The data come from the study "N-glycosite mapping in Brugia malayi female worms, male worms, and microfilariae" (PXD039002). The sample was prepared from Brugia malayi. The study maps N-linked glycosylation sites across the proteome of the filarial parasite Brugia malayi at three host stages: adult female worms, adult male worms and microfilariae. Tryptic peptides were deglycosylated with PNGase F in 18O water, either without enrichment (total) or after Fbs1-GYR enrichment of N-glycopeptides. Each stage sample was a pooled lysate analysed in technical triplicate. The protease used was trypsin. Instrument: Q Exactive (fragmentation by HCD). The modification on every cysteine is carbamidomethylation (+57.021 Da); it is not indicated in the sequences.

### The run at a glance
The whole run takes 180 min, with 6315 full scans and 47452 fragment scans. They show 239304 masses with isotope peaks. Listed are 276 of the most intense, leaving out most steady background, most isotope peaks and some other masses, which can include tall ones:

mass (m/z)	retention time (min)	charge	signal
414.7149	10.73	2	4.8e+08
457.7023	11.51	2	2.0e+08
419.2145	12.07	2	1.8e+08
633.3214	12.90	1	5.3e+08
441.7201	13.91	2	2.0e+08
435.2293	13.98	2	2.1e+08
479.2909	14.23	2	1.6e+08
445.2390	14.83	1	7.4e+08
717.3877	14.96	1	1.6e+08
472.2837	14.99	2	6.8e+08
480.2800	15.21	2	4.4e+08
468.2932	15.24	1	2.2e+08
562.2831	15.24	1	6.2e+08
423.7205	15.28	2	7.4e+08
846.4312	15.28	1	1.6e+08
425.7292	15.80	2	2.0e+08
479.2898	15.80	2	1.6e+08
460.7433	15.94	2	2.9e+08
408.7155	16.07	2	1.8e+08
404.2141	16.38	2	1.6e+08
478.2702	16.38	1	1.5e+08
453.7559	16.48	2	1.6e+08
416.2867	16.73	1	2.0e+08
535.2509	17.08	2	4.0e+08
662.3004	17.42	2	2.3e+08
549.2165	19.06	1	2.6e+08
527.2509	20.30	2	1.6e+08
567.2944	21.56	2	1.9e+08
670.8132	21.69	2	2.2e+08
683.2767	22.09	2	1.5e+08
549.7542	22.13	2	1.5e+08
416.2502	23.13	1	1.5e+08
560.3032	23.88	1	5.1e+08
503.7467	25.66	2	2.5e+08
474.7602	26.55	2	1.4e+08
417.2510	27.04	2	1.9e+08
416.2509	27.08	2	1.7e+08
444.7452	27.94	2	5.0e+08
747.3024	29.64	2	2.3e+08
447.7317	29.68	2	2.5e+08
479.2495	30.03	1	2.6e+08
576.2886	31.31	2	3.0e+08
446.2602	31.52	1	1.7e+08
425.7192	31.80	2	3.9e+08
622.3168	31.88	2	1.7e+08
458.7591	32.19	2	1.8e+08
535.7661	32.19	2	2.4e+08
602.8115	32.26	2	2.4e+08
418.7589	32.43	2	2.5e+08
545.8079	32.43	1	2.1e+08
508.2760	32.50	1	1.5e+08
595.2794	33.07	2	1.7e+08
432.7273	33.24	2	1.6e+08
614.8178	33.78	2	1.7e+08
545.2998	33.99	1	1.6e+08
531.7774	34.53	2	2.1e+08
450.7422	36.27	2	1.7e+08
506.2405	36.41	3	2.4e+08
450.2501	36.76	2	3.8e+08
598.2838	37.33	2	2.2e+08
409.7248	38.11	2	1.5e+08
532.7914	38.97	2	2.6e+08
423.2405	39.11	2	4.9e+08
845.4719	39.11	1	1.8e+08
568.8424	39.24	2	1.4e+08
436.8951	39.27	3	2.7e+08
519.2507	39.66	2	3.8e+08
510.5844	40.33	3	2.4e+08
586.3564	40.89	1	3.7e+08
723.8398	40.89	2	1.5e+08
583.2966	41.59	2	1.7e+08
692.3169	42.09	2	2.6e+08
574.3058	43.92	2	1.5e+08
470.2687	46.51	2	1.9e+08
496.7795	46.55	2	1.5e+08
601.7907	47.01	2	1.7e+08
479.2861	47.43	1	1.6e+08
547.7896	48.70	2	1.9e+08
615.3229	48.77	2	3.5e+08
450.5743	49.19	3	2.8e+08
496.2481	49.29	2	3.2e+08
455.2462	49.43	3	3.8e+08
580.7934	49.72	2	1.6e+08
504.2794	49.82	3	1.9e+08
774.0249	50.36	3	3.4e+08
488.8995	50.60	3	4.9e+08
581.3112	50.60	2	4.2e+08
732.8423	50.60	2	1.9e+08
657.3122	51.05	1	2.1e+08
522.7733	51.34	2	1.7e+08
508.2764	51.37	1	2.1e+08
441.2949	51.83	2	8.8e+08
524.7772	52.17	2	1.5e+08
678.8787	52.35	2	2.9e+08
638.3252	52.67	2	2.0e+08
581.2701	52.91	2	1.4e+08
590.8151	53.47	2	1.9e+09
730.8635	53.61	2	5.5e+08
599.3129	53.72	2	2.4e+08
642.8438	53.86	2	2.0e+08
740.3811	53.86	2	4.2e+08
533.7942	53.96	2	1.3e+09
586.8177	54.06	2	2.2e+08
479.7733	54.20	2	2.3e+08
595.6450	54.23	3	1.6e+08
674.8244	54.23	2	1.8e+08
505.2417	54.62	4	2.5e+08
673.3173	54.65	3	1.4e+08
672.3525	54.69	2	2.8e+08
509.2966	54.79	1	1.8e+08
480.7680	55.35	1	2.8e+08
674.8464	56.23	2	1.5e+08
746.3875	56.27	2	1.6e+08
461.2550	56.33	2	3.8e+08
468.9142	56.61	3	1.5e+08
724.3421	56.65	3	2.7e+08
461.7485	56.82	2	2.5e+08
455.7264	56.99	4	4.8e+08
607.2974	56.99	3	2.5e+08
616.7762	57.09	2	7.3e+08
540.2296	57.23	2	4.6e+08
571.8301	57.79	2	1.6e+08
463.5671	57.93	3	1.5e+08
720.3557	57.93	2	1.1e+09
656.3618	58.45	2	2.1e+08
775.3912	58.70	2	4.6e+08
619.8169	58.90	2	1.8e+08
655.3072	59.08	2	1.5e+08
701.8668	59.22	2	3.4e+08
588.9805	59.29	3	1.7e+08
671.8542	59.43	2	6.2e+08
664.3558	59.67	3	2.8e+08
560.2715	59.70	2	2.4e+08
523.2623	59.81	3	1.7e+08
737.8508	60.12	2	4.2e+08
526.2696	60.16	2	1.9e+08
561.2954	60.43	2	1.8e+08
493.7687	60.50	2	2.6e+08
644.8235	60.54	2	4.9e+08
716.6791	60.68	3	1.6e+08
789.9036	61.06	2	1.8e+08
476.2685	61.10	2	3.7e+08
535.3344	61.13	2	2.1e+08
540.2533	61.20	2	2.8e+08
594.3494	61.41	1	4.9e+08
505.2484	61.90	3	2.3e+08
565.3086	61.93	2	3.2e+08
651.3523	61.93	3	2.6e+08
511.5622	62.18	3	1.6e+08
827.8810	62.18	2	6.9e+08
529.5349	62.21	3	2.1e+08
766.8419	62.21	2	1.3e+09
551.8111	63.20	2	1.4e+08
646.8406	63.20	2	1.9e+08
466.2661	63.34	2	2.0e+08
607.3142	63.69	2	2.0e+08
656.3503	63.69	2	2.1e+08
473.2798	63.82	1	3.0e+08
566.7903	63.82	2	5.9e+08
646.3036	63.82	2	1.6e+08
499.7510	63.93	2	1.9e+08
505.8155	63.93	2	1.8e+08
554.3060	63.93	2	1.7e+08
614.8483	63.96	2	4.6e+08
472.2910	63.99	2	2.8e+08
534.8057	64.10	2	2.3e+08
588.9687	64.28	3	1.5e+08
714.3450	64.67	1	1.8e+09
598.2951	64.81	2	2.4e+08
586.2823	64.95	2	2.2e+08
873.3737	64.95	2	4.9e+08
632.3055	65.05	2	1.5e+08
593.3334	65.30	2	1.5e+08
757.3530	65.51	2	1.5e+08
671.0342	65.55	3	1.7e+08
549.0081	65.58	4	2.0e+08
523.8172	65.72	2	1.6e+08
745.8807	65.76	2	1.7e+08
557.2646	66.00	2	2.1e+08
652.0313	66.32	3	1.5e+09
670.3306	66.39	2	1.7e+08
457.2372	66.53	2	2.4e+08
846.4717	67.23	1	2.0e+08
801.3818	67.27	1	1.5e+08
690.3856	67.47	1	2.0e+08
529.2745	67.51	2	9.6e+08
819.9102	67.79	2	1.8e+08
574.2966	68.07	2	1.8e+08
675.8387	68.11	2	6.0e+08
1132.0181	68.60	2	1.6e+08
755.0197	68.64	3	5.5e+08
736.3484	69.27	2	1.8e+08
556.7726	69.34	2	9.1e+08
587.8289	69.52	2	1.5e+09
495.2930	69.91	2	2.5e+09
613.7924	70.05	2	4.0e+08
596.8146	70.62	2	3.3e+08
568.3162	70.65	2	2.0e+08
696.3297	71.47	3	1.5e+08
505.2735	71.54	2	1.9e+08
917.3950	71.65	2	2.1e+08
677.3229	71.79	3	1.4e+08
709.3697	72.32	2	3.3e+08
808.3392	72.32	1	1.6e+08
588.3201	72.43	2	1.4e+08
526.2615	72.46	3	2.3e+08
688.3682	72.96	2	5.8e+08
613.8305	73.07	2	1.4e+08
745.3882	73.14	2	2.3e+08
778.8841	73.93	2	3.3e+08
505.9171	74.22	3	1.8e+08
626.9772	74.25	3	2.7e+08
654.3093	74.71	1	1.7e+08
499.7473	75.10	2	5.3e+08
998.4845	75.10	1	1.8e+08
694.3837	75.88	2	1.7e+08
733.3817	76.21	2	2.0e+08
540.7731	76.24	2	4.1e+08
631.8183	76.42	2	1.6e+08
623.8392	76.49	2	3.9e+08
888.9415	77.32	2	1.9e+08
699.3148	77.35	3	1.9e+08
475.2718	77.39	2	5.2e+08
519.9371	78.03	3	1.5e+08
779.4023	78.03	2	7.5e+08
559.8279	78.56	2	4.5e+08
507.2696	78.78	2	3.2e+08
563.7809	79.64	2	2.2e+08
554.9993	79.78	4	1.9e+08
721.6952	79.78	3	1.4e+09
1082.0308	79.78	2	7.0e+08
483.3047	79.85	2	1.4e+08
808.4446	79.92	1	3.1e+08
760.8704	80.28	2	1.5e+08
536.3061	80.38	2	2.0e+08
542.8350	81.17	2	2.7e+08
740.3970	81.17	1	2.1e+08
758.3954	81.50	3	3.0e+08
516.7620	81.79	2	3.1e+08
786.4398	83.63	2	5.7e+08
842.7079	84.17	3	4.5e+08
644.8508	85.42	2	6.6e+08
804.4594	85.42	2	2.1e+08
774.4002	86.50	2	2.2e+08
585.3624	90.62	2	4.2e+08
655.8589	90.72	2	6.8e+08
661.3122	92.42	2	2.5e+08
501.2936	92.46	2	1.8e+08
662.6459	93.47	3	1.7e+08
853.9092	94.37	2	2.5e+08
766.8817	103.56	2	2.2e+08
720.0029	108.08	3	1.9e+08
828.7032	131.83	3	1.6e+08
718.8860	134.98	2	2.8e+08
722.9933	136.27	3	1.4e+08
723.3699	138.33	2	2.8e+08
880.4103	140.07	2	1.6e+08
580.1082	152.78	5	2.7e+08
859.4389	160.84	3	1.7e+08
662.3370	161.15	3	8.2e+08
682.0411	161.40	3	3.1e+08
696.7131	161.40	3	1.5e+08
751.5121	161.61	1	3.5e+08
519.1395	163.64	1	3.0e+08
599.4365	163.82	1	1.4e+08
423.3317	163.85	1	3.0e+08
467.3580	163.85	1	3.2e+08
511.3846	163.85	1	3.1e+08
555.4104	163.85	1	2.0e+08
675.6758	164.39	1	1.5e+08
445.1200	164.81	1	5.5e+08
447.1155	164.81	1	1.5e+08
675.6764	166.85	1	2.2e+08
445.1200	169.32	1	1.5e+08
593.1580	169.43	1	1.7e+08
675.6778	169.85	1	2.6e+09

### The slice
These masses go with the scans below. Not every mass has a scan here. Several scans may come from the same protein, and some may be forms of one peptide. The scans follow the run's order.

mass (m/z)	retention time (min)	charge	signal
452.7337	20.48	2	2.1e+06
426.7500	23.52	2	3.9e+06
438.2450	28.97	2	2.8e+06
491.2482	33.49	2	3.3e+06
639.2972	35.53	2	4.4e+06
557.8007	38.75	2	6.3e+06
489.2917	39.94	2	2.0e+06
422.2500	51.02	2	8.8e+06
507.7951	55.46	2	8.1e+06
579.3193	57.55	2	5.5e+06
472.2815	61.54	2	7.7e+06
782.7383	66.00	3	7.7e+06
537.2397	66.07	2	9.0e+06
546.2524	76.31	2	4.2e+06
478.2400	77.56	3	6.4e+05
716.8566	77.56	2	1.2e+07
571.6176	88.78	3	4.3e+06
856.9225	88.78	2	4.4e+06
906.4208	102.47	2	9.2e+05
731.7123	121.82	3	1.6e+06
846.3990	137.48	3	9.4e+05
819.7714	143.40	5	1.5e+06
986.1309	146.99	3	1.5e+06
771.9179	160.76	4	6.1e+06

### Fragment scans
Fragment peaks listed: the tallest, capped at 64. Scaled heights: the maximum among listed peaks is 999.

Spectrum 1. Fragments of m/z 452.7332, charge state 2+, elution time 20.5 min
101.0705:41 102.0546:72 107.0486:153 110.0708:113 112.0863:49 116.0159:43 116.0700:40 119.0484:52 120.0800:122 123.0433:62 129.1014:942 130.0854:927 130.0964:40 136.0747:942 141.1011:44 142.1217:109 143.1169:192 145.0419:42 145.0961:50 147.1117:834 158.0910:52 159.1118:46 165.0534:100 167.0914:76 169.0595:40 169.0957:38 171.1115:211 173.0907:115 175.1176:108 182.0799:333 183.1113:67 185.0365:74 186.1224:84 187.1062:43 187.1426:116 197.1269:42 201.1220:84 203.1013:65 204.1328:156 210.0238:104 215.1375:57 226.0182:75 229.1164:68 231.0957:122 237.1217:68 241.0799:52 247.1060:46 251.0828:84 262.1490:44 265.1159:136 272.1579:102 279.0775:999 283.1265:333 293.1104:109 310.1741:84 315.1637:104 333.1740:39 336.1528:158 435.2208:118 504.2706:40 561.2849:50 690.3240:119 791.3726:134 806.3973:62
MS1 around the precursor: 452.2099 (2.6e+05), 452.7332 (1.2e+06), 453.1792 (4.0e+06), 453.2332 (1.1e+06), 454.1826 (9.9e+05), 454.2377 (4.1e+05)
Peptide matches:
1. ITEVEEGK (confidence 99%)
Protein: Bm6398, isoform c (Bm6398, A0A4E9FJA5)
Matched peaks: 102.0546 (imm(E)); 129.1014 (y1-H2O); 130.0854 (y1-NH3); 147.1117 (y1); 186.1224 (y2-H2O); 187.1062 (y2-NH3); 187.1426 (a2); 197.1269 (b2-H2O); 204.1328 (y2); 215.1375 (b2); 315.1637 (y3-H2O); 333.1740 (y3); 561.2849 (y5); 690.3240 (y6); 791.3726 (y7)

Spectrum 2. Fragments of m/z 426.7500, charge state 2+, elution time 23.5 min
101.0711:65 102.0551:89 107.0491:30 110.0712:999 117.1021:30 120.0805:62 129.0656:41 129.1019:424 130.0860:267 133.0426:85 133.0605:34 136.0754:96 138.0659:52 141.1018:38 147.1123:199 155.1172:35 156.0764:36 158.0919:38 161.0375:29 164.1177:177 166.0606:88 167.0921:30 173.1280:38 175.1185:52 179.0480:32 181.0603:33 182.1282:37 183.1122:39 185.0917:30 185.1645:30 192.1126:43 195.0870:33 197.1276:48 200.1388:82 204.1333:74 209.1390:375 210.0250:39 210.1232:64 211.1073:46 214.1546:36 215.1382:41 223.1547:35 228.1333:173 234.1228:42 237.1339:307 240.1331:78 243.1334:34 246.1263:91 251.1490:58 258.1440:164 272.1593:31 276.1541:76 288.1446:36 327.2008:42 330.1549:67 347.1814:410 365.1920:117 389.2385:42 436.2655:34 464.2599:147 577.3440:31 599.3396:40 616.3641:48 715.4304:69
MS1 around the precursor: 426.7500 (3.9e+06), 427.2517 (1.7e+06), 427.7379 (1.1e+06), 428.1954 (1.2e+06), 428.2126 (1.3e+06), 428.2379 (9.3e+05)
Peptide matches:
1. HVQVLEK (confidence 99%)
Protein: BMA-LST-3, isoform c (Bma-lst-3, A0A1U7F2L8)
Matched peaks: 101.0711 (imm(Q)); 102.0551 (imm(E)); 110.0712 (imm(H)); 129.1019 (y1-H2O); 130.0860 (y1-NH3); 147.1123 (y1); 200.1388 (internal-VQ-CO); 209.1390 (a2); 215.1382 (internal-LE-CO); 228.1333 (internal-VQ); 237.1339 (b2); 243.1334 (internal-LE); 258.1440 (y2-H2O); 276.1541 (y2); 327.2008 (internal-VQV); 347.1814 (b3-H2O); 365.1920 (b3); 389.2385 (y3); 436.2655 (a4); 464.2599 (b4); 577.3440 (b5); 599.3396 (y5-NH3); 616.3641 (y5); 715.4304 (y6)

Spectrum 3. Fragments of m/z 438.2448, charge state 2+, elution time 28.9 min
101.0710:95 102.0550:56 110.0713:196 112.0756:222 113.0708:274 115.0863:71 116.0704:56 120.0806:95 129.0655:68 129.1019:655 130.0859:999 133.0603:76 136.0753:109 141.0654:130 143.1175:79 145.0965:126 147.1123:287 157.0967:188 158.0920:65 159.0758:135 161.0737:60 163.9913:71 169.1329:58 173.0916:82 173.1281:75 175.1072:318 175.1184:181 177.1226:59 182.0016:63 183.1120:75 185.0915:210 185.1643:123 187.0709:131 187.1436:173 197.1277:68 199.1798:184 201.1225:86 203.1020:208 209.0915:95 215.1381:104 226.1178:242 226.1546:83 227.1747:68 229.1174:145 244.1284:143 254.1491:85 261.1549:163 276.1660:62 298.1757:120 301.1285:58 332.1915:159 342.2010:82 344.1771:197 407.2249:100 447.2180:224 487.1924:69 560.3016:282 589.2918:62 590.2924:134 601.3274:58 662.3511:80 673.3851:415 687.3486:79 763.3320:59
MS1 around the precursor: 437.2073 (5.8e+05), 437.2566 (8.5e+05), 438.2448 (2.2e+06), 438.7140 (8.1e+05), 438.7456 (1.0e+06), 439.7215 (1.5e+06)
Peptide matches:
1. TTLIDANK (confidence 99%)
Protein: Bm6398, isoform c (Bm6398, A0A4E9FJA5)
Matched peaks: 129.1019 (y1-H2O); 130.0859 (y1-NH3); 147.1123 (y1); 175.1072 (a2); 185.0915 (b2-H2O); 203.1020 (b2); 244.1284 (y2-NH3); 261.1549 (y2); 298.1757 (b3-H2O); 332.1915 (y3); 342.2010 (internal-LID); 447.2180 (y4); 560.3016 (y5); 673.3851 (y6)

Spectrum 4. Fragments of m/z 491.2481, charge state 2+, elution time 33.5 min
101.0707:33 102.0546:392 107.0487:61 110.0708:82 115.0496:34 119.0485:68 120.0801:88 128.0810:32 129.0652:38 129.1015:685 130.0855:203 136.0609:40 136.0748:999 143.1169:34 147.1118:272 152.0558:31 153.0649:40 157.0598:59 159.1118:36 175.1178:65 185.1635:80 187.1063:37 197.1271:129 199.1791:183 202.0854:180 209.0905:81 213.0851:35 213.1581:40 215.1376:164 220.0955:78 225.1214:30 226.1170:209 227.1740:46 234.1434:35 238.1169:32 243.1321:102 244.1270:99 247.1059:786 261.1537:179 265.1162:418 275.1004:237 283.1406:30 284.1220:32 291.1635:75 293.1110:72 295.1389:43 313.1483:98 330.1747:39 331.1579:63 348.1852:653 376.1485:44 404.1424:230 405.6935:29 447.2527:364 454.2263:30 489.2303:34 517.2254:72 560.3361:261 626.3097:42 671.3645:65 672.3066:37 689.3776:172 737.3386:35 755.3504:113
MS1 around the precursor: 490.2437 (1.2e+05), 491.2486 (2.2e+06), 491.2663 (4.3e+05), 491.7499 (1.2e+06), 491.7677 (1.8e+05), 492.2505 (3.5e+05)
Peptide matches:
1. EYELVSNK (confidence 99%)
Protein: Bm6398, isoform c (Bm6398, A0A4E9FJA5)
Matched peaks: 102.0546 (a1); 129.1015 (y1-H2O); 130.0855 (y1-NH3); 136.0748 (imm(Y)); 147.1118 (y1); 159.1118 (internal-VS-CO); 185.1635 (internal-LV-CO); 187.1063 (internal-VS); 213.1581 (internal-LV); 215.1376 (internal-EL-CO); 225.1214 (internal-EL-H2O); 243.1321 (internal-EL); 244.1270 (y2-NH3); 261.1537 (y2); 265.1162 (a2); 275.1004 (b2-H2O); 293.1110 (b2); 330.1747 (y3-H2O); 331.1579 (y3-NH3); 348.1852 (y3); 404.1424 (b3-H2O); 447.2527 (y4); 517.2254 (b4-H2O); 560.3361 (y5); 671.3645 (y6-H2O); 689.3776 (y6)

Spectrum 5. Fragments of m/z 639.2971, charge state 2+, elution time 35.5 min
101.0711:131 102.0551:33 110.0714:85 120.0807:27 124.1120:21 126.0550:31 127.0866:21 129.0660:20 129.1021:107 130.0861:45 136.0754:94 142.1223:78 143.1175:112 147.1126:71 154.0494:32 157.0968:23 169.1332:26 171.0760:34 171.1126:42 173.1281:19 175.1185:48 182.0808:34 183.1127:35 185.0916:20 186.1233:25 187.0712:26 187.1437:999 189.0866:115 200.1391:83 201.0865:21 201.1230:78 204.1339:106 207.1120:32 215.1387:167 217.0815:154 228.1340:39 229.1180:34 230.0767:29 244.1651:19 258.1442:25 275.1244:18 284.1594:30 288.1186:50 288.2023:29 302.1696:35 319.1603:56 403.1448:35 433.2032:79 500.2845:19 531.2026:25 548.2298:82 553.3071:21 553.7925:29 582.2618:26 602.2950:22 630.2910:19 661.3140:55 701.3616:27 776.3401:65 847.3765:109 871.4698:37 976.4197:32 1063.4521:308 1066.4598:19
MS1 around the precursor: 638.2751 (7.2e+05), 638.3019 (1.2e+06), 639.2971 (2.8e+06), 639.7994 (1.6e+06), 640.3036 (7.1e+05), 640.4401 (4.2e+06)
Peptide matches:
1. TISEADIDNDGK (confidence 99%)
Protein: Bm7565 (Bm7565, A0A0K0JSX1)
Matched peaks: 102.0551 (imm(E)); 129.1021 (y1-H2O); 130.0861 (y1-NH3); 147.1126 (y1); 173.1281 (internal-IS-CO); 183.1127 (internal-IS-H2O); 186.1233 (y2-H2O); 187.0712 (internal-AD); 187.1437 (a2); 189.0866 (internal-SE-CO); 201.0865 (internal-EA); 201.1230 (internal-IS); 204.1339 (y2); 215.1387 (b2); 217.0815 (internal-SE); 229.1180 (internal-DI); 230.0767 (internal-DN); 284.1594 (b3-H2O); 288.1186 (internal-SEA); 302.1696 (b3); 319.1603 (y3); 403.1448 (internal-SEAD); 433.2032 (y4); 531.2026 (y5-NH3); 548.2298 (y5); 630.2910 (p-H2O^2); 661.3140 (y6); 776.3401 (y7); 847.3765 (y8); 976.4197 (y9); 1063.4521 (y10)

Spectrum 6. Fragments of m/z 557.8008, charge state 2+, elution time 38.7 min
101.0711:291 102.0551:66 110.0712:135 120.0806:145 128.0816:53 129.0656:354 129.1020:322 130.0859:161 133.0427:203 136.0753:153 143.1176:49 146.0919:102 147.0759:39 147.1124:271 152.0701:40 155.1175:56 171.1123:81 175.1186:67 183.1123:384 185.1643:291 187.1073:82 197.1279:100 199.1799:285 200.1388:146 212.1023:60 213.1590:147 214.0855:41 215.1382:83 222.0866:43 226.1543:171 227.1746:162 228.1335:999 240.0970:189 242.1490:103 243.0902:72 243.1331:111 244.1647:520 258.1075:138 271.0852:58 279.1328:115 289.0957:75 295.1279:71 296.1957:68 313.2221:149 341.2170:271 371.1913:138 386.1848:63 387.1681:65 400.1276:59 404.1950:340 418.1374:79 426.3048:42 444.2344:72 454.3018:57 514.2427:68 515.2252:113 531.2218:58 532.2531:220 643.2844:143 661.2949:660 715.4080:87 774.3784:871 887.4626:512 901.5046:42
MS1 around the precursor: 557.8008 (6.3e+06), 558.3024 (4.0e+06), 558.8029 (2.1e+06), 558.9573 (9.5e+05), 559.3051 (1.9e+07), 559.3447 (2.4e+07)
Peptide matches:
1. GAVLIEQCPK (confidence 99%)
Protein: Bm6398, isoform c (Bm6398, A0A4E9FJA5)
Matched peaks: 101.0711 (a2); 102.0551 (imm(E)); 129.0656 (b2); 129.1020 (y1-H2O); 130.0859 (y1-NH3); 133.0427 (imm(C(cam))); 143.1176 (internal-AV-CO); 147.1124 (y1); 171.1123 (internal-AV); 185.1643 (internal-VL-CO); 199.1799 (internal-LI-CO); 200.1388 (a3); 213.1590 (internal-VL); 215.1382 (internal-IE-CO); 226.1543 (y2-H2O); 227.1746 (internal-LI); 228.1335 (b3); 240.0970 (internal-EQ-H2O); 243.1331 (internal-IE); 244.1647 (y2); 258.1075 (internal-EQ); 289.0957 (internal-QC); 313.2221 (a4); 341.2170 (b4); 371.1913 (internal-IEQ); 386.1848 (y3-H2O); 387.1681 (y3-NH3); 400.1276 (internal-EQC-H2O); 404.1950 (y3); 418.1374 (internal-EQC); 426.3048 (a5); 444.2344 (y7^2); 454.3018 (b5); 514.2427 (y4-H2O); 515.2252 (y4-NH3); 531.2218 (internal-IEQC); 532.2531 (y4); 643.2844 (y5-H2O); 661.2949 (y5); 774.3784 (y6); 887.4626 (y7)

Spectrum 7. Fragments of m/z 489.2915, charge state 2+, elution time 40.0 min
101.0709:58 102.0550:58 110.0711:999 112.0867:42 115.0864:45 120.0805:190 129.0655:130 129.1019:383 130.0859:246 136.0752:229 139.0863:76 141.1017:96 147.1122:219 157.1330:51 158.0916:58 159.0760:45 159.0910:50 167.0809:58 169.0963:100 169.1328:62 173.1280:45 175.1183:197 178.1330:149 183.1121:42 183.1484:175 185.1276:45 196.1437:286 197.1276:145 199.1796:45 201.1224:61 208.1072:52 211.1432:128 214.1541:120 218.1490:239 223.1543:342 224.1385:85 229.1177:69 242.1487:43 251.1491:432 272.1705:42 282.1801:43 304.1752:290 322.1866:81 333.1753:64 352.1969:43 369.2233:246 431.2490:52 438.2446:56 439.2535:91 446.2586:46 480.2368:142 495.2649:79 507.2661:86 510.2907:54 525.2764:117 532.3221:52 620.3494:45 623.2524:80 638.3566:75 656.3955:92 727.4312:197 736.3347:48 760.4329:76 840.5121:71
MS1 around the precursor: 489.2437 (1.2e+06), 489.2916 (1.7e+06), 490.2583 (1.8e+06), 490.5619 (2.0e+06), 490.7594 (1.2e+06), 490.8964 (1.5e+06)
Peptide matches:
1. HLAPILDAK (confidence 99%)
Protein: Bm6398, isoform c (Bm6398, A0A4E9FJA5)
Matched peaks: 110.0711 (imm(H)); 129.1019 (y1-H2O); 130.0859 (y1-NH3); 141.1017 (internal-AP-CO); 147.1122 (y1); 157.1330 (internal-LA-CO); 169.0963 (internal-AP); 183.1484 (internal-PI-CO); 185.1276 (internal-LA); 201.1224 (y2-NH3); 211.1432 (internal-PI); 218.1490 (y2); 223.1543 (a2); 229.1177 (internal-LD); 251.1491 (b2); 282.1801 (internal-LAP); 304.1752 (b3-H2O); 322.1866 (b3); 333.1753 (y3); 439.2535 (internal-PILD); 446.2586 (y4); 510.2907 (internal-PILDA); 532.3221 (b5); 656.3955 (y6); 727.4312 (y7); 760.4329 (b7); 840.5121 (y8)

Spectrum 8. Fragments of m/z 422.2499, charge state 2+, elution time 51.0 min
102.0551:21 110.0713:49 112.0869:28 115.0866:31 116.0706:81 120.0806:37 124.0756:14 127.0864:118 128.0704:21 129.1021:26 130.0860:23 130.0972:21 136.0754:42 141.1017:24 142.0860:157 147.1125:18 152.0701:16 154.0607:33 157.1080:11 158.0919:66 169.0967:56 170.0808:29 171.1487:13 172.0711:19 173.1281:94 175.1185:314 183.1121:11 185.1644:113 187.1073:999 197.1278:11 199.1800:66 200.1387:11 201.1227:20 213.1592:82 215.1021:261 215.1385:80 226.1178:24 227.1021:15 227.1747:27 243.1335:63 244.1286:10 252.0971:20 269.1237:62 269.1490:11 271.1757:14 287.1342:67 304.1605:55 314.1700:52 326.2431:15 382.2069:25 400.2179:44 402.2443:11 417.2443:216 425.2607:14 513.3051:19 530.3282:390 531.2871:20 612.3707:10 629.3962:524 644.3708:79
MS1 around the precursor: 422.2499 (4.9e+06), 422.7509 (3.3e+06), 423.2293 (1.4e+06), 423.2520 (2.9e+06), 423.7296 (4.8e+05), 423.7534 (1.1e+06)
Peptide matches:
1. DVVLLER (confidence 90%)
Protein: Bm6398, isoform c (Bm6398, A0A4E9FJA5)
Matched peaks: 102.0551 (imm(E)); 112.0869 (imm(R-NH3)); 157.1080 (y1-H2O); 158.0919 (y1-NH3); 175.1185 (y1); 185.1644 (internal-VL-CO); 187.1073 (a2); 199.1800 (internal-LL-CO); 213.1592 (internal-VL); 215.1021 (b2); 215.1385 (internal-LE-CO); 227.1747 (internal-LL); 243.1335 (internal-LE); 287.1342 (y2-NH3); 304.1605 (y2); 314.1700 (b3); 326.2431 (internal-VLL); 400.2179 (y3-NH3); 417.2443 (y3); 513.3051 (y4-NH3); 530.3282 (y4); 612.3707 (y5-NH3); 629.3962 (y5)

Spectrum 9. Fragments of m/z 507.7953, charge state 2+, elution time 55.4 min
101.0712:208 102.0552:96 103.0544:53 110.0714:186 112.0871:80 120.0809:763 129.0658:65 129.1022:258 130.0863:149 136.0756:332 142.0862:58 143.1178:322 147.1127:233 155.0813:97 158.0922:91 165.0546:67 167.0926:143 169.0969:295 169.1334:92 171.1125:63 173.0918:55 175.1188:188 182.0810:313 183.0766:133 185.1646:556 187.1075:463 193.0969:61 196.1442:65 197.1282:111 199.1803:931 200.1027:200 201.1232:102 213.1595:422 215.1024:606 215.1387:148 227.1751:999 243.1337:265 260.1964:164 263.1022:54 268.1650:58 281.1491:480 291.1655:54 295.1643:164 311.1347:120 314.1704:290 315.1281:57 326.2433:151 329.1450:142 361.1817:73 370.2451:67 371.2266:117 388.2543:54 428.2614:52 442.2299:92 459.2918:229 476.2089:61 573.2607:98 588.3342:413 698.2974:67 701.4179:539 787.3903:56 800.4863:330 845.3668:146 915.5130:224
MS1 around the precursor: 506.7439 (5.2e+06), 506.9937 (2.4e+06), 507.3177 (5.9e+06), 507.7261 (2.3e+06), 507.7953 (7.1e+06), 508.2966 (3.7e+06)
Peptide matches:
1. VDVLEAQLK (confidence 99%)
Protein: BMA-LST-3, isoform c (Bma-lst-3, A0A1U7F2L8)
Matched peaks: 101.0712 (imm(Q)); 102.0552 (imm(E)); 129.1022 (y1-H2O); 130.0863 (y1-NH3); 147.1127 (y1); 187.1075 (a2); 215.1024 (b2); 260.1964 (y2); 311.1347 (internal-EAQ-H2O); 314.1704 (b3); 329.1450 (internal-EAQ); 370.2451 (y3-H2O); 371.2266 (y3-NH3); 388.2543 (y3); 442.2299 (internal-LEAQ); 459.2918 (y4); 588.3342 (y5); 701.4179 (y6); 800.4863 (y7); 915.5130 (y8)

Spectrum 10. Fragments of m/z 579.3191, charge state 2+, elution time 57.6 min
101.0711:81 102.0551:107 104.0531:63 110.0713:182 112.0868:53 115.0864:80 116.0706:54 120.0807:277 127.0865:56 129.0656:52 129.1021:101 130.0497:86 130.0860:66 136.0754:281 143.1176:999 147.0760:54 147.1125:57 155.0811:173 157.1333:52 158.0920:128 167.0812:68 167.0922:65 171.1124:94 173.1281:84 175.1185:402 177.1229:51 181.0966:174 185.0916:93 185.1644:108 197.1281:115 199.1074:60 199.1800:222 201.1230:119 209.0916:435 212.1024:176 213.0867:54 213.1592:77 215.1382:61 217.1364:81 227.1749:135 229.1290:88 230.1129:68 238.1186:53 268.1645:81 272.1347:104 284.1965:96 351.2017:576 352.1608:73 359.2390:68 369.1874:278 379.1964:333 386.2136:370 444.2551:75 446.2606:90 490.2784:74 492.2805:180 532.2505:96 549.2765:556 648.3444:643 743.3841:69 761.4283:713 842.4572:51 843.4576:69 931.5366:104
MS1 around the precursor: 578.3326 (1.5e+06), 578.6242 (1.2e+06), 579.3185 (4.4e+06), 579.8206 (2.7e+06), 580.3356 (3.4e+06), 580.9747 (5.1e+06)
Peptide matches:
1. EPGILVYPNR (confidence 99%)
Protein: BMA-LST-3, isoform c (Bma-lst-3, A0A1U7F2L8)
Matched peaks: 102.0551 (a1); 112.0868 (imm(R-NH3)); 127.0865 (internal-PG-CO); 136.0754 (imm(Y)); 143.1176 (internal-GI-CO); 155.0811 (internal-PG); 158.0920 (y1-NH3); 171.1124 (internal-GI); 175.1185 (y1); 185.1644 (internal-LV-CO); 199.1074 (a2); 199.1800 (internal-IL-CO); 209.0916 (b2-H2O); 212.1024 (internal-PN); 213.1592 (internal-LV); 227.1749 (internal-IL); 268.1645 (internal-PGI); 272.1347 (y2-NH3); 284.1965 (internal-GIL); 369.1874 (y3-NH3); 379.1964 (b4-H2O); 386.2136 (y3); 492.2805 (b5-H2O); 532.2505 (y4-NH3); 549.2765 (y4); 648.3444 (y5); 761.4283 (y6); 931.5366 (y8)

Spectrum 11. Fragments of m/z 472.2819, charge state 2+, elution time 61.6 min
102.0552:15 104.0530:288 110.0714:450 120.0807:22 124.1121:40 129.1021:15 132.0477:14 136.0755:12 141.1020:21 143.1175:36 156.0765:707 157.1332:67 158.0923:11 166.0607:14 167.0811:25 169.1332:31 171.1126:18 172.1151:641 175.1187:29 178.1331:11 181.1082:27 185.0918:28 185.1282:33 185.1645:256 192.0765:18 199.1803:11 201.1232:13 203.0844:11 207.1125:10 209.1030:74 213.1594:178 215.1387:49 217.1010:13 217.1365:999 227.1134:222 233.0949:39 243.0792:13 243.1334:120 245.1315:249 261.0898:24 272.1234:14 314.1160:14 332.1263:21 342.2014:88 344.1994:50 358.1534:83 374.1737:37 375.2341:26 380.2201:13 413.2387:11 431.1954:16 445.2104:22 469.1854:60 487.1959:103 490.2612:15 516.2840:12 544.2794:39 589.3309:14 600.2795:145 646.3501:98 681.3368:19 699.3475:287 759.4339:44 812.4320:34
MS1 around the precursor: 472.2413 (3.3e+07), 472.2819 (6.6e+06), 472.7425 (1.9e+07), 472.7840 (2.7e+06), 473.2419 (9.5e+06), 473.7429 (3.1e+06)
Peptide matches:
1. ALIGVDLSR (confidence 90%)
Protein: BMA-LST-3, isoform c (Bma-lst-3, A0A1U7F2L8)
Matched peaks: 157.1332 (a2); 158.0923 (y1-NH3); 175.1187 (y1); 185.1282 (b2); 375.2341 (y3); 380.2201 (y7^2); 490.2612 (y4); 589.3309 (y5); 646.3501 (y6); 759.4339 (y7)

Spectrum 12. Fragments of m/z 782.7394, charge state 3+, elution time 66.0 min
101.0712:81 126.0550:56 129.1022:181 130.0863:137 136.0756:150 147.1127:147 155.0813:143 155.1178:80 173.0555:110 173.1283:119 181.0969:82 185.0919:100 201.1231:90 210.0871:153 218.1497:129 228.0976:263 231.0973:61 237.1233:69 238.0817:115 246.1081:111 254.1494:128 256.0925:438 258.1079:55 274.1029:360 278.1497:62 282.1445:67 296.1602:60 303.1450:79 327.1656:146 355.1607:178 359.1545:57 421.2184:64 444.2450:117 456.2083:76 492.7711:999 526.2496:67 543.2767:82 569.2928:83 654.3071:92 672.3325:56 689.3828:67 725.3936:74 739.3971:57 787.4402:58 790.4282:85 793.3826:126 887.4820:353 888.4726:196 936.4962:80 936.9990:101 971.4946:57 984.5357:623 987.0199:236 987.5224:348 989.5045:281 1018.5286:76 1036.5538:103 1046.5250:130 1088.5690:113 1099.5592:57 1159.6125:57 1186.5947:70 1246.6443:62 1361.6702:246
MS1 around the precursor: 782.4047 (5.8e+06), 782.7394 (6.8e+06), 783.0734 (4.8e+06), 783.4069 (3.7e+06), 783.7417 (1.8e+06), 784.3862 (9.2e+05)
Peptide matches:
1. DGTVTYRPGVISDPPTTEQLAK with an M+1 precursor (confidence 95%)
Protein: BMA-LST-3, isoform c (Bma-lst-3, A0A1U7F2L8)
Matched peaks: 101.0712 (imm(Q)); 129.1022 (y1-H2O); 130.0863 (y1-NH3); 136.0756 (imm(Y)); 147.1127 (y1); 155.0813 (internal-PG); 173.0555 (b2); 201.1231 (y2-NH3); 218.1497 (y2); 231.0973 (internal-TE); 246.1081 (a3); 254.1494 (internal-PGV); 256.0925 (b3-H2O); 258.1079 (internal-EQ); 274.1029 (b3); 278.1497 (internal-PPT-H2O); 296.1602 (internal-PPT); 355.1607 (b4-H2O); 359.1545 (internal-TEQ); 421.2184 (internal-TYR); 444.2450 (y8^2); 456.2083 (b5-H2O); 492.7711 (y9^2); 526.2496 (internal-PPTTE); 569.2928 (internal-PGVISD); 654.3071 (internal-PPTTEQ); 672.3325 (b13-H2O^2); 689.3828 (y6); 790.4282 (y7); 793.3826 (b7); 887.4820 (y8); 936.4962 (y17^2); 936.9990 (y17^2 13C); 984.5357 (y9); 987.0199 (y18^2); 987.5224 (y18^2 13C); 1018.5286 (a10); 1036.5538 (y19^2); 1046.5250 (b10); 1099.5592 (y10); 1159.6125 (b11); 1186.5947 (y11); 1246.6443 (b12); 1361.6702 (b13)

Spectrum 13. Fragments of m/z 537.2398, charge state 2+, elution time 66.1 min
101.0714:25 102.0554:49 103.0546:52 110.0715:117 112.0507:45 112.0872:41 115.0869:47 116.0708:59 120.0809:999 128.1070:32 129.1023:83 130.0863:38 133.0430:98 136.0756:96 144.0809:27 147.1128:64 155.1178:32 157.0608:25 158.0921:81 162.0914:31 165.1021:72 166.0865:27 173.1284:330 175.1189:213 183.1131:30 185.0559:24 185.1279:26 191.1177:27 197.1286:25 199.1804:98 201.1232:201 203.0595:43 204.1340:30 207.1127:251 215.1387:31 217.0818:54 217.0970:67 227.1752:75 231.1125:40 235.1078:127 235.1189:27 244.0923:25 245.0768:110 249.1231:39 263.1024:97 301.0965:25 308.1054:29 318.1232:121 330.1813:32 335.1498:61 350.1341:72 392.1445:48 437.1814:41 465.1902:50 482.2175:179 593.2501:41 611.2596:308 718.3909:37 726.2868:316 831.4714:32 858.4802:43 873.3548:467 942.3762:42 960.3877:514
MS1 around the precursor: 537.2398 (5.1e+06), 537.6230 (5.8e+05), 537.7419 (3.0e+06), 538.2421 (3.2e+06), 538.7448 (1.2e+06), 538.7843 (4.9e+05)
Peptide matches:
1. ISFDEFCR (confidence 99%)
Protein: Bm7565 (Bm7565, A0A0K0JSX1)
Matched peaks: 102.0554 (imm(E)); 112.0872 (imm(R-NH3)); 120.0809 (imm(F)); 133.0430 (imm(C(cam))); 158.0921 (y1-NH3); 173.1284 (a2); 175.1189 (y1); 183.1131 (b2-H2O); 201.1232 (b2); 207.1127 (internal-SF-CO); 217.0818 (internal-DE-CO); 217.0970 (internal-SF-H2O); 235.1078 (internal-SF); 245.0768 (internal-DE); 263.1024 (internal-FD); 308.1054 (internal-FC); 318.1232 (y2-NH3); 330.1813 (b3-H2O); 335.1498 (y2); 350.1341 (internal-SFD); 392.1445 (internal-FDE); 437.1814 (y6^2); 465.1902 (y3-NH3); 482.2175 (y3); 593.2501 (y4-H2O); 611.2596 (y4); 726.2868 (y5); 873.3548 (y6); 942.3762 (y7-H2O); 960.3877 (y7)

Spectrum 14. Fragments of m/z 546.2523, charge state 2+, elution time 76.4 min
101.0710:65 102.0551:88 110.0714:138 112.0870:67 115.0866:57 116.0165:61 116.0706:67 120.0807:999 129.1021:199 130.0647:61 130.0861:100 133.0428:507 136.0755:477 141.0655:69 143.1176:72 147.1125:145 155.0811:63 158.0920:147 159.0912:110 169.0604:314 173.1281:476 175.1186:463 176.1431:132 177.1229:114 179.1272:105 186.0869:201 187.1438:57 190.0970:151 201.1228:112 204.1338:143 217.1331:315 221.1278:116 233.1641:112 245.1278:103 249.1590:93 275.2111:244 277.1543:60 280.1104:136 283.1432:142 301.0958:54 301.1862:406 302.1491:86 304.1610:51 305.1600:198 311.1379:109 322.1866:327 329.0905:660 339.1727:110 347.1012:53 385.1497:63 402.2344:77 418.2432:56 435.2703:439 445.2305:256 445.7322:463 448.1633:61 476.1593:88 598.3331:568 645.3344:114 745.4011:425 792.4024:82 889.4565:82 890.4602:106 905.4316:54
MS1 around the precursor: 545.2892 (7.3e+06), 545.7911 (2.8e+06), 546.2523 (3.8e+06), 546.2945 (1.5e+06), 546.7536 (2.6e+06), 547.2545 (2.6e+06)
Peptide matches:
1. EGCFYLFR (confidence 99%)
Protein: Bm6398, isoform c (Bm6398, A0A4E9FJA5)
Matched peaks: 102.0551 (a1); 112.0870 (imm(R-NH3)); 120.0807 (imm(F)); 133.0428 (imm(C(cam))); 136.0755 (imm(Y)); 158.0920 (y1-NH3); 169.0604 (b2-H2O); 175.1186 (y1); 249.1590 (internal-YL-CO); 277.1543 (internal-YL); 283.1432 (internal-FY-CO); 305.1600 (y2-NH3); 311.1379 (internal-FY); 322.1866 (y2); 329.0905 (b3-H2O); 347.1012 (b3); 418.2432 (y3-NH3); 435.2703 (y3); 476.1593 (b4-H2O); 598.3331 (y4); 745.4011 (y5); 905.4316 (y6)

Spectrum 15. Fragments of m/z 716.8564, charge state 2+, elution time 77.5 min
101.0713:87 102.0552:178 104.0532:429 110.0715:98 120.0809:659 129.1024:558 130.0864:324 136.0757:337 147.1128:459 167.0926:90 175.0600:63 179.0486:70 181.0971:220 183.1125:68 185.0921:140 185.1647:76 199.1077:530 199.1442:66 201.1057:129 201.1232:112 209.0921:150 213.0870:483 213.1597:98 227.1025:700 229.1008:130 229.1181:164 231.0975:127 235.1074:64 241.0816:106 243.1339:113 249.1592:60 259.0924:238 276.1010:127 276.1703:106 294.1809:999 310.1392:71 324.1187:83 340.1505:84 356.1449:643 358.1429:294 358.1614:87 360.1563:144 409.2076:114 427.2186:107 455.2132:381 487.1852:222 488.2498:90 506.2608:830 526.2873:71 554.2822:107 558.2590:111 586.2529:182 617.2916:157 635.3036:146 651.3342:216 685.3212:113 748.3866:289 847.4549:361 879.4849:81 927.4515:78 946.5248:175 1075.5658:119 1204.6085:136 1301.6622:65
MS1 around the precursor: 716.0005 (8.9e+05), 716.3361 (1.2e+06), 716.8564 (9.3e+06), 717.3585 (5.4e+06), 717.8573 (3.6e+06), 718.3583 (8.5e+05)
Peptide matches:
1. MPEEVVIEPDFK (confidence 99%)
Protein: Bm6398, isoform c (Bm6398, A0A4E9FJA5)
Matched peaks: 102.0552 (imm(E)); 104.0532 (imm(M)); 120.0809 (imm(F)); 129.1024 (y1-H2O); 130.0864 (y1-NH3); 147.1128 (y1); 185.0921 (internal-PD-CO); 185.1647 (internal-VI-CO); 199.1077 (internal-PE-CO); 199.1442 (internal-VV); 201.1057 (a2); 201.1232 (internal-EV-CO); 209.0921 (internal-PE-H2O); 213.0870 (internal-PD); 213.1597 (internal-VI); 227.1025 (internal-PE); 229.1008 (b2); 229.1181 (internal-EV); 231.0975 (internal-EE-CO); 241.0816 (internal-EE-H2O); 243.1339 (internal-IE); 259.0924 (internal-EE); 276.1703 (y2-H2O); 294.1809 (y2); 340.1505 (internal-EEV-H2O); 356.1449 (internal-PEE); 358.1429 (b3); 358.1614 (internal-EEV); 360.1563 (internal-PDF); 409.2076 (y3); 455.2132 (internal-PEEV); 487.1852 (b4); 488.2498 (y4-H2O); 506.2608 (y4); 554.2822 (internal-PEEVV); 558.2590 (a5); 586.2529 (b5); 617.2916 (y5-H2O); 635.3036 (y5); 651.3342 (y11^2); 685.3212 (b6); 748.3866 (y6); 847.4549 (y7); 927.4515 (b8); 946.5248 (y8); 1075.5658 (y9); 1204.6085 (y10); 1301.6622 (y11)

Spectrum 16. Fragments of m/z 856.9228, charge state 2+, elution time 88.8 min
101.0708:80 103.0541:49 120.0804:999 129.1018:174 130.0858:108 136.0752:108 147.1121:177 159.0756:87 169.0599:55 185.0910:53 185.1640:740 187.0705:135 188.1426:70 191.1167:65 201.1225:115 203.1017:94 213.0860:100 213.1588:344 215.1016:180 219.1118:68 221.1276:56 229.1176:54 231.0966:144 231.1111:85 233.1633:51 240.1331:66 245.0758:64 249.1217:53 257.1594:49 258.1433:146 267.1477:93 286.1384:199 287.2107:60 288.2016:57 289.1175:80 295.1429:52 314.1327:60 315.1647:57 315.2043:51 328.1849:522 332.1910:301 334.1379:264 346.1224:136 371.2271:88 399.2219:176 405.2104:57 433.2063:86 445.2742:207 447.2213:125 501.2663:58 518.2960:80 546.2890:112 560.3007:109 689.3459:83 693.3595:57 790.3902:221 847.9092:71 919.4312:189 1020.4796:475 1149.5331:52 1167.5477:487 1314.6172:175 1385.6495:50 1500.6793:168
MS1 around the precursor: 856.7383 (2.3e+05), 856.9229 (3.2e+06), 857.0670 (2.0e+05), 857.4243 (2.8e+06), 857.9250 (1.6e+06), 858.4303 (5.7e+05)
Peptide matches:
1. IVDAFFTETEDLGQK (confidence 99%)
Protein: Bm7565 (Bm7565, A0A0K0JSX1)
Matched peaks: 101.0708 (imm(Q)); 120.0804 (imm(F)); 129.1018 (y1-H2O); 130.0858 (y1-NH3); 147.1121 (y1); 159.0756 (internal-DA-CO); 185.1640 (a2); 187.0705 (internal-DA); 191.1167 (internal-AF-CO); 201.1225 (internal-DL-CO); 203.1017 (internal-TE-CO); 213.0860 (internal-TE-H2O); 213.1588 (b2); 215.1016 (internal-VD); 219.1118 (internal-AF); 221.1276 (internal-FT-CO); 229.1176 (internal-DL); 231.0966 (internal-TE); 231.1111 (internal-FT-H2O); 245.0758 (internal-ED); 249.1217 (internal-FT); 257.1594 (y2-H2O); 258.1433 (y2-NH3); 267.1477 (internal-FF-CO); 286.1384 (internal-VDA); 295.1429 (internal-FF); 315.1647 (y3-NH3); 328.1849 (b3); 332.1910 (y3); 334.1379 (internal-DAF); 346.1224 (internal-TED); 371.2271 (a4); 399.2219 (b4); 433.2063 (internal-VDAF); 445.2742 (y4); 518.2960 (a5); 546.2890 (b5); 560.3007 (y5); 689.3459 (y6); 693.3595 (b6); 790.3902 (y7); 847.9092 (p-H2O^2); 919.4312 (y8); 1020.4796 (y9); 1149.5331 (y10-H2O); 1167.5477 (y10); 1314.6172 (y11); 1385.6495 (y12); 1500.6793 (y13)

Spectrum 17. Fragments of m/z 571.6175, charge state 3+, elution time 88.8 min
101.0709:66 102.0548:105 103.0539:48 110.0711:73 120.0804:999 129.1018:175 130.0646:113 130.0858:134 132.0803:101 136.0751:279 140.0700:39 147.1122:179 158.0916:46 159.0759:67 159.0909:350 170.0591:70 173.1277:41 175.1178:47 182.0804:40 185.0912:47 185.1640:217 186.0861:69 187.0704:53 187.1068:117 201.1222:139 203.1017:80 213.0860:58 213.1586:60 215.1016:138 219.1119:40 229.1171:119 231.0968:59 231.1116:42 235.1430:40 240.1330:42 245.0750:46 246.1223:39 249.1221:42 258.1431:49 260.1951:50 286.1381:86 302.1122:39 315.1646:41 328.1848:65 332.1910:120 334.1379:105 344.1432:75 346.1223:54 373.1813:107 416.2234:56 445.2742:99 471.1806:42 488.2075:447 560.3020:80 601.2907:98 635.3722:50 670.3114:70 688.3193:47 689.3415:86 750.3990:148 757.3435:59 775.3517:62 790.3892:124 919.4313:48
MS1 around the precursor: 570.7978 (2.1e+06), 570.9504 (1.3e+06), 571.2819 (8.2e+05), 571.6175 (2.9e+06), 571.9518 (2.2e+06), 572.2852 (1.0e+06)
The same neutral mass as scan 16, at another charge and at about the same time. Recurring here: scan 16's b3, y1, y3, y4, y5, y6, y7 and y8.
Peptide matches:
1. IVDAFFTETEDLGQK (confidence 99%)
Protein: Bm7565 (Bm7565, A0A0K0JSX1)
Matched peaks: 101.0709 (imm(Q)); 102.0548 (imm(E)); 120.0804 (imm(F)); 129.1018 (y1-H2O); 130.0858 (y1-NH3); 147.1122 (y1); 185.1640 (a2); 213.1586 (b2); 258.1431 (y2-NH3); 286.1381 (internal-VDA); 315.1646 (y3-NH3); 328.1848 (b3); 332.1910 (y3); 334.1379 (internal-DAF); 346.1223 (internal-TED); 445.2742 (y4); 560.3020 (y5); 689.3415 (y6); 790.3892 (y7); 919.4313 (y8)

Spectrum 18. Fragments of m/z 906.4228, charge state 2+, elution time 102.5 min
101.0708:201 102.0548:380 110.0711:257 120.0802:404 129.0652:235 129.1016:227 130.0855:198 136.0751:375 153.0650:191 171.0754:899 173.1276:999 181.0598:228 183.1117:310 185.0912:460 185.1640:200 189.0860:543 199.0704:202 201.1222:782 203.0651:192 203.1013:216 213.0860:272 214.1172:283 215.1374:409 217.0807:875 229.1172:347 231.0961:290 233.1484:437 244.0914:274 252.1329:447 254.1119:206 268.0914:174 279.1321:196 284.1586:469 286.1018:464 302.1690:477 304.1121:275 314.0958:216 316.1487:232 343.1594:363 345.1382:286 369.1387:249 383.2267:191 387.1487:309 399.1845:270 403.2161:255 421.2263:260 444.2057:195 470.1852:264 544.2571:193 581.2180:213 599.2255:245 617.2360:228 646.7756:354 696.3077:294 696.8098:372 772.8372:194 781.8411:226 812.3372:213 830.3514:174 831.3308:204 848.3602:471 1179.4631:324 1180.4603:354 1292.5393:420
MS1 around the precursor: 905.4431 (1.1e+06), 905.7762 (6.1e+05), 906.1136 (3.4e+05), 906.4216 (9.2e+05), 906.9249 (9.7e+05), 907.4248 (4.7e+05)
Peptide matches:
1. TDSTTENVESDIVTSLT (confidence 90%)
Protein: BMA-LST-3, isoform c (Bma-lst-3, A0A1U7F2L8)
Matched peaks: 102.0548 (y1-H2O); 189.0860 (a2); 199.0704 (b2-H2O); 215.1374 (y2-H2O); 217.0807 (b2); 233.1484 (y2); 286.1018 (b3-H2O); 302.1690 (y3-H2O); 304.1121 (b3); 316.1487 (internal-VES); 343.1594 (internal-ENV); 345.1382 (internal-TEN); 387.1487 (b4-H2O); 403.2161 (y4-H2O); 421.2263 (y4); 444.2057 (internal-TENV); 617.2360 (b6-H2O); 830.3514 (b8-H2O); 831.3308 (b8-NH3); 848.3602 (b8); 1179.4631 (b11); 1180.4603 (b11 13C); 1292.5393 (b12)

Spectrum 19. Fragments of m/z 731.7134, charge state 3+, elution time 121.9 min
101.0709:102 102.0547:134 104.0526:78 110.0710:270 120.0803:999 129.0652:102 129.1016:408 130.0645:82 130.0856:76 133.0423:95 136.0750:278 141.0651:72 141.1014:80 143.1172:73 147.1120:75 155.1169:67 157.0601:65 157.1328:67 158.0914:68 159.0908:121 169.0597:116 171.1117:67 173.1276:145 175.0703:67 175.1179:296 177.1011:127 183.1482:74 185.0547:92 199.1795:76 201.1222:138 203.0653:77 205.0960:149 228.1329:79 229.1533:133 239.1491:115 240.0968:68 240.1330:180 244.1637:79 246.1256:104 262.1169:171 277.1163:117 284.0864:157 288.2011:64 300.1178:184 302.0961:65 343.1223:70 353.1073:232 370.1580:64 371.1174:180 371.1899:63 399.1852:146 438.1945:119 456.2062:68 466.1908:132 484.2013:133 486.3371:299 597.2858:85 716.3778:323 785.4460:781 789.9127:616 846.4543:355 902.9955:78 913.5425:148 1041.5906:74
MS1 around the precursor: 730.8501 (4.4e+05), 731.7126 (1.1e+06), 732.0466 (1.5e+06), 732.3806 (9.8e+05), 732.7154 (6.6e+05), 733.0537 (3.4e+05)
Peptide matches:
1. EGDSLLFGGFEQKPSDVVIR (confidence 99%)
Protein: Bm6398, isoform c (Bm6398, A0A4E9FJA5)
Matched peaks: 101.0709 (imm(Q)); 102.0547 (a1); 120.0803 (imm(F)); 158.0914 (y1-NH3); 169.0597 (b2-H2O); 173.1276 (internal-SL-CO); 175.0703 (internal-DS-CO); 175.1179 (y1); 177.1011 (internal-FG-CO); 185.0547 (internal-DS-H2O); 201.1222 (internal-SL); 203.0653 (internal-DS); 205.0960 (internal-FG); 262.1169 (internal-FGG); 277.1163 (internal-FE); 284.0864 (b3-H2O); 288.2011 (y2); 300.1178 (internal-PSD); 302.0961 (b3); 371.1174 (b4-H2O); 399.1852 (internal-PSDV); 484.2013 (b5-H2O); 486.3371 (y4); 597.2858 (b6-H2O); 716.3778 (y13^2); 785.4460 (y7); 789.9127 (y14^2); 846.4543 (y15^2); 902.9955 (y16^2); 913.5425 (y8); 1041.5906 (y9)

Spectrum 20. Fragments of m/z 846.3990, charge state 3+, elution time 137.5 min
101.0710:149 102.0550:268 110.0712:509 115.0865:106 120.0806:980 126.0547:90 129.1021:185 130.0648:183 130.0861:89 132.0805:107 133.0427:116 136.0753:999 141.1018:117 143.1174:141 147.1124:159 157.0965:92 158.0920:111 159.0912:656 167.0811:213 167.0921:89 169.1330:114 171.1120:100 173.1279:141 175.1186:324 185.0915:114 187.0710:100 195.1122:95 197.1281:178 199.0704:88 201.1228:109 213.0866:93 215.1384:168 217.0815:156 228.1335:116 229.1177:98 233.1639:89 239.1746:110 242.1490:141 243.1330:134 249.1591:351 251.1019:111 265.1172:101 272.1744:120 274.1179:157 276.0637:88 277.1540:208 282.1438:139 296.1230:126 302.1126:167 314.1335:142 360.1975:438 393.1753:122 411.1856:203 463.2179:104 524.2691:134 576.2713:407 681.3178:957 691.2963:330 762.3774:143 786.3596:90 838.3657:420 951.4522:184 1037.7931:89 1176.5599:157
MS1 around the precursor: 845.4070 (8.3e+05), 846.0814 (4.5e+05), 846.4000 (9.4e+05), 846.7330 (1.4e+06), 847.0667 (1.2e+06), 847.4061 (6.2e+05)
Peptide matches:
1. YLADWIIDGEPPSELFDTDANR (confidence 90%)
Protein: Bm6398, isoform c (Bm6398, A0A4E9FJA5)
Matched peaks: 102.0550 (imm(E)); 120.0806 (imm(F)); 136.0753 (imm(Y)); 157.0965 (internal-PS-CO); 158.0920 (y1-NH3); 159.0912 (imm(W)); 167.0811 (internal-PS-H2O); 175.1186 (y1); 185.0915 (internal-PS); 187.0710 (internal-AD); 195.1122 (internal-PP); 199.0704 (internal-SE-H2O); 201.1228 (internal-ID-CO); 215.1384 (internal-EL-CO); 217.0815 (internal-SE); 229.1177 (internal-ID); 243.1330 (internal-EL); 249.1591 (a2); 274.1179 (internal-DW-CO); 277.1540 (b2); 282.1438 (internal-PPS); 296.1230 (internal-PSE-H2O); 302.1126 (internal-DW); 314.1335 (internal-PSE); 360.1975 (y3); 411.1856 (internal-EPPS); 463.2179 (b4); 524.2691 (internal-PPSEL); 576.2713 (y5); 681.3178 (y12^2); 691.2963 (y6); 762.3774 (b6); 838.3657 (y7); 951.4522 (y8); 1176.5599 (b10)

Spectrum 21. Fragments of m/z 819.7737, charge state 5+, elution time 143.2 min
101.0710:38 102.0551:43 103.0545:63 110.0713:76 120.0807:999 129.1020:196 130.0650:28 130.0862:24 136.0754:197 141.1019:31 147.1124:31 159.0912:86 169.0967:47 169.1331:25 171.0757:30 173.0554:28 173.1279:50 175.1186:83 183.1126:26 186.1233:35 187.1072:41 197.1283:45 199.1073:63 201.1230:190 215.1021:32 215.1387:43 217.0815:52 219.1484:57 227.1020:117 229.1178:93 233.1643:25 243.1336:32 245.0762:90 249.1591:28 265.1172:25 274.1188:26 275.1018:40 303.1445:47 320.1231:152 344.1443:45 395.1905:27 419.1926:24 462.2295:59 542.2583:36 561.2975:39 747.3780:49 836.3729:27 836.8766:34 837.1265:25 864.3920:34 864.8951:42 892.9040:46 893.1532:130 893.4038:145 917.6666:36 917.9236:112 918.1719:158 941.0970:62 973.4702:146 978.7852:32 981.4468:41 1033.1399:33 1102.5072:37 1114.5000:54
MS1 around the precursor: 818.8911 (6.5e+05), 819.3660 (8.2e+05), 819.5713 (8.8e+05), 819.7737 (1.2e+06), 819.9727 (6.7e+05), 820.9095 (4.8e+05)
Peptide matches: unknown

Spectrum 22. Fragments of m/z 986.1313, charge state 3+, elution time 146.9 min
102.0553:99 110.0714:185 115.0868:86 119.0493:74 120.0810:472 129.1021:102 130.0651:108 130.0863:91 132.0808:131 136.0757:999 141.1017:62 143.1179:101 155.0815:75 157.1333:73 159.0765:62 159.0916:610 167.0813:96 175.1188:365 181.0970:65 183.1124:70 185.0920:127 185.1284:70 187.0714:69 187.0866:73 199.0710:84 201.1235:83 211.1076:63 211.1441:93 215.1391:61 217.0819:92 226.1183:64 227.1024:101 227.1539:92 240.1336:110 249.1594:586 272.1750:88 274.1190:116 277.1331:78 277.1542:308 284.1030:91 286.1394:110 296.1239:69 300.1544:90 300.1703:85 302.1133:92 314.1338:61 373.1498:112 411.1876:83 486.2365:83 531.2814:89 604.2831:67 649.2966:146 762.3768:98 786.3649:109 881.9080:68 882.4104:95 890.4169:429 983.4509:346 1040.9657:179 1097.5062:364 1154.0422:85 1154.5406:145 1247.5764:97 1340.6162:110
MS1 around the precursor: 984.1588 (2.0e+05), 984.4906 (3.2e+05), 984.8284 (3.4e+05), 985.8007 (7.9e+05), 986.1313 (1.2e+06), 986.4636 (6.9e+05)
Peptide matches:
1. YLADWIIDGEPPSELFDTDANRFDR with an M+1 precursor (confidence 90%)
Protein: Bm6398, isoform c (Bm6398, A0A4E9FJA5)
Matched peaks: 102.0553 (imm(E)); 120.0810 (imm(F)); 136.0757 (imm(Y)); 157.1333 (internal-LA-CO); 159.0765 (internal-AD-CO); 159.0916 (imm(W)); 167.0813 (internal-PS-H2O); 175.1188 (y1); 185.0920 (internal-PS); 185.1284 (internal-LA); 187.0714 (internal-AD); 199.0710 (internal-SE-H2O); 217.0819 (internal-SE); 227.1024 (internal-EP); 249.1594 (a2); 272.1750 (internal-WI-CO); 274.1190 (internal-DW-CO); 277.1542 (b2); 286.1394 (internal-IDG); 296.1239 (internal-PSE-H2O); 300.1544 (internal-LAD); 300.1703 (internal-WI); 302.1133 (internal-DW); 314.1338 (internal-PSE); 373.1498 (internal-ADW); 411.1876 (internal-EPPS); 486.2365 (internal-LADW); 649.2966 (b5); 762.3768 (b6); 881.9080 (y15-NH3^2); 882.4104 (y15-NH3^2 13C); 890.4169 (y15^2); 983.4509 (y17^2); 1040.9657 (y18^2); 1097.5062 (y19^2); 1154.0422 (y20^2); 1154.5406 (y20^2 13C)

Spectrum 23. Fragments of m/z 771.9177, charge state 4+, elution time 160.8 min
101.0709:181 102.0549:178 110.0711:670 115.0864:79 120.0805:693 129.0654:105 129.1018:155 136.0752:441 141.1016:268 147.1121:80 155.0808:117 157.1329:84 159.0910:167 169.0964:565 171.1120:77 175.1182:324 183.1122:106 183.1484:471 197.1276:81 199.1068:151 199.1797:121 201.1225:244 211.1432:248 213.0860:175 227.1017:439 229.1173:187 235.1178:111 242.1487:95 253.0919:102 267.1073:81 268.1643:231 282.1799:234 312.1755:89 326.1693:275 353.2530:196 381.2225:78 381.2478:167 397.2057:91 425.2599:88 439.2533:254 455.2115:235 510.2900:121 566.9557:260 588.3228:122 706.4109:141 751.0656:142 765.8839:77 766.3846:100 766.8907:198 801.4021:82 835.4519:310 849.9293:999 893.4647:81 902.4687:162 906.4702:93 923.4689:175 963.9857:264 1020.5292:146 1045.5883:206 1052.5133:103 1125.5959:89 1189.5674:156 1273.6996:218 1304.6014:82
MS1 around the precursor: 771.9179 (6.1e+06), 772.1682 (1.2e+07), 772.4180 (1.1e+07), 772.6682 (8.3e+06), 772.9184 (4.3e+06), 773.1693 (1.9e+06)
Peptide matches:
1. IGPLPEVEPLLDLPAIIDHESTFYIHR (confidence 99%)
Protein: Bm6398, isoform c (Bm6398, A0A4E9FJA5)
Matched peaks: 102.0549 (imm(E)); 110.0711 (imm(H)); 120.0805 (imm(F)); 136.0752 (imm(Y)); 141.1016 (internal-PA-CO); 155.0808 (internal-GP); 169.0964 (internal-PA); 171.1120 (b2); 175.1182 (y1); 183.1484 (internal-PL-CO); 199.1068 (internal-PE-CO); 201.1225 (internal-EV-CO); 211.1432 (internal-PL); 227.1017 (internal-PE); 229.1173 (internal-EV); 253.0919 (internal-DH); 267.1073 (internal-HE); 268.1643 (b3); 282.1799 (internal-LPA); 312.1755 (y2); 326.1693 (internal-PEV); 353.2530 (a4); 381.2478 (b4); 397.2057 (internal-DLPA); 425.2599 (y3); 439.2533 (internal-LPEV); 455.2115 (internal-PEVE); 510.2900 (internal-PAIID); 566.9557 (y14^3); 588.3228 (y4); 706.4109 (b7); 765.8839 (y12^2); 766.3846 (y12^2 13C); 801.4021 (y13^2); 835.4519 (b8); 849.9293 (y14^2); 906.4702 (y15^2); 923.4689 (y7); 963.9857 (y16^2); 1020.5292 (y17^2); 1045.5883 (b10); 1052.5133 (y8); 1125.5959 (y19^2); 1189.5674 (y9); 1273.6996 (b12); 1304.6014 (y10)

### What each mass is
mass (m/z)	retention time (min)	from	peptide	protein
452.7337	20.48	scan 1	ITEVEEGK	Bm6398, isoform c (A0A4E9FJA5)
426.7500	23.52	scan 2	HVQVLEK	Bma-lst-3
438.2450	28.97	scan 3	TTLIDANK	Bm6398, isoform c (A0A4E9FJA5)
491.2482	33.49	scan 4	EYELVSNK	Bm6398, isoform c (A0A4E9FJA5)
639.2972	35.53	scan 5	TISEADIDNDGK	Bm7565 (A0A0K0JSX1)
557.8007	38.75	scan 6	GAVLIEQCPK	Bm6398, isoform c (A0A4E9FJA5)
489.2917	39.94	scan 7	HLAPILDAK	Bm6398, isoform c (A0A4E9FJA5)
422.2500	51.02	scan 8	DVVLLER	Bm6398, isoform c (A0A4E9FJA5)
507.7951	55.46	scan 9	VDVLEAQLK	Bma-lst-3
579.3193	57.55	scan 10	EPGILVYPNR	Bma-lst-3
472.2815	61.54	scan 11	ALIGVDLSR	Bma-lst-3
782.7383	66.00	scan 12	DGTVTYRPGVISDPPTTEQLAK with an M+1 precursor	Bma-lst-3
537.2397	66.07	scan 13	ISFDEFCR	Bm7565 (A0A0K0JSX1)
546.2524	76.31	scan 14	EGCFYLFR	Bm6398, isoform c (A0A4E9FJA5)
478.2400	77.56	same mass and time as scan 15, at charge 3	MPEEVVIEPDFK	Bm6398, isoform c (A0A4E9FJA5)
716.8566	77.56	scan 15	MPEEVVIEPDFK	Bm6398, isoform c (A0A4E9FJA5)
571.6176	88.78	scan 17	IVDAFFTETEDLGQK	Bm7565 (A0A0K0JSX1)
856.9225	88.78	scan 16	IVDAFFTETEDLGQK	Bm7565 (A0A0K0JSX1)
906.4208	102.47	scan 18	TDSTTENVESDIVTSLT	Bma-lst-3
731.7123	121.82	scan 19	EGDSLLFGGFEQKPSDVVIR	Bm6398, isoform c (A0A4E9FJA5)
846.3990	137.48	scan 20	YLADWIIDGEPPSELFDTDANR	Bm6398, isoform c (A0A4E9FJA5)
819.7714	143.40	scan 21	unassigned	-
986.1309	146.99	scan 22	YLADWIIDGEPPSELFDTDANRFDR with an M+1 precursor	Bm6398, isoform c (A0A4E9FJA5)
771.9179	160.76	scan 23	IGPLPEVEPLLDLPAIIDHESTFYIHR	Bm6398, isoform c (A0A4E9FJA5)

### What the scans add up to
- Scans 1, 3, 4, 6, 7, 8, 14, 15, 19, 20, 22 and 23: 12 peptides of Bm6398, isoform c (Bm6398, A0A4E9FJA5). These scans cover residues 57-63, 146-153, 156-164, 195-212, 261-307, 314-325, 391-415, 460-467 and 490-497 of its 840 residues.
- Scans 2, 9, 10, 11, 12 and 18: 6 peptides of BMA-LST-3, isoform c (Bma-lst-3, A0A1U7F2L8). These scans cover residues 493-501, 737-746, 933-954, 1011-1019, 1024-1030 and 1181-1197 of its 1267 residues.
- Scans 5, 13, 16 and 17: 3 peptides of Bm7565 (Bm7565, A0A0K0JSX1). These scans cover residues 66-80 and 155-174 of its 191 residues.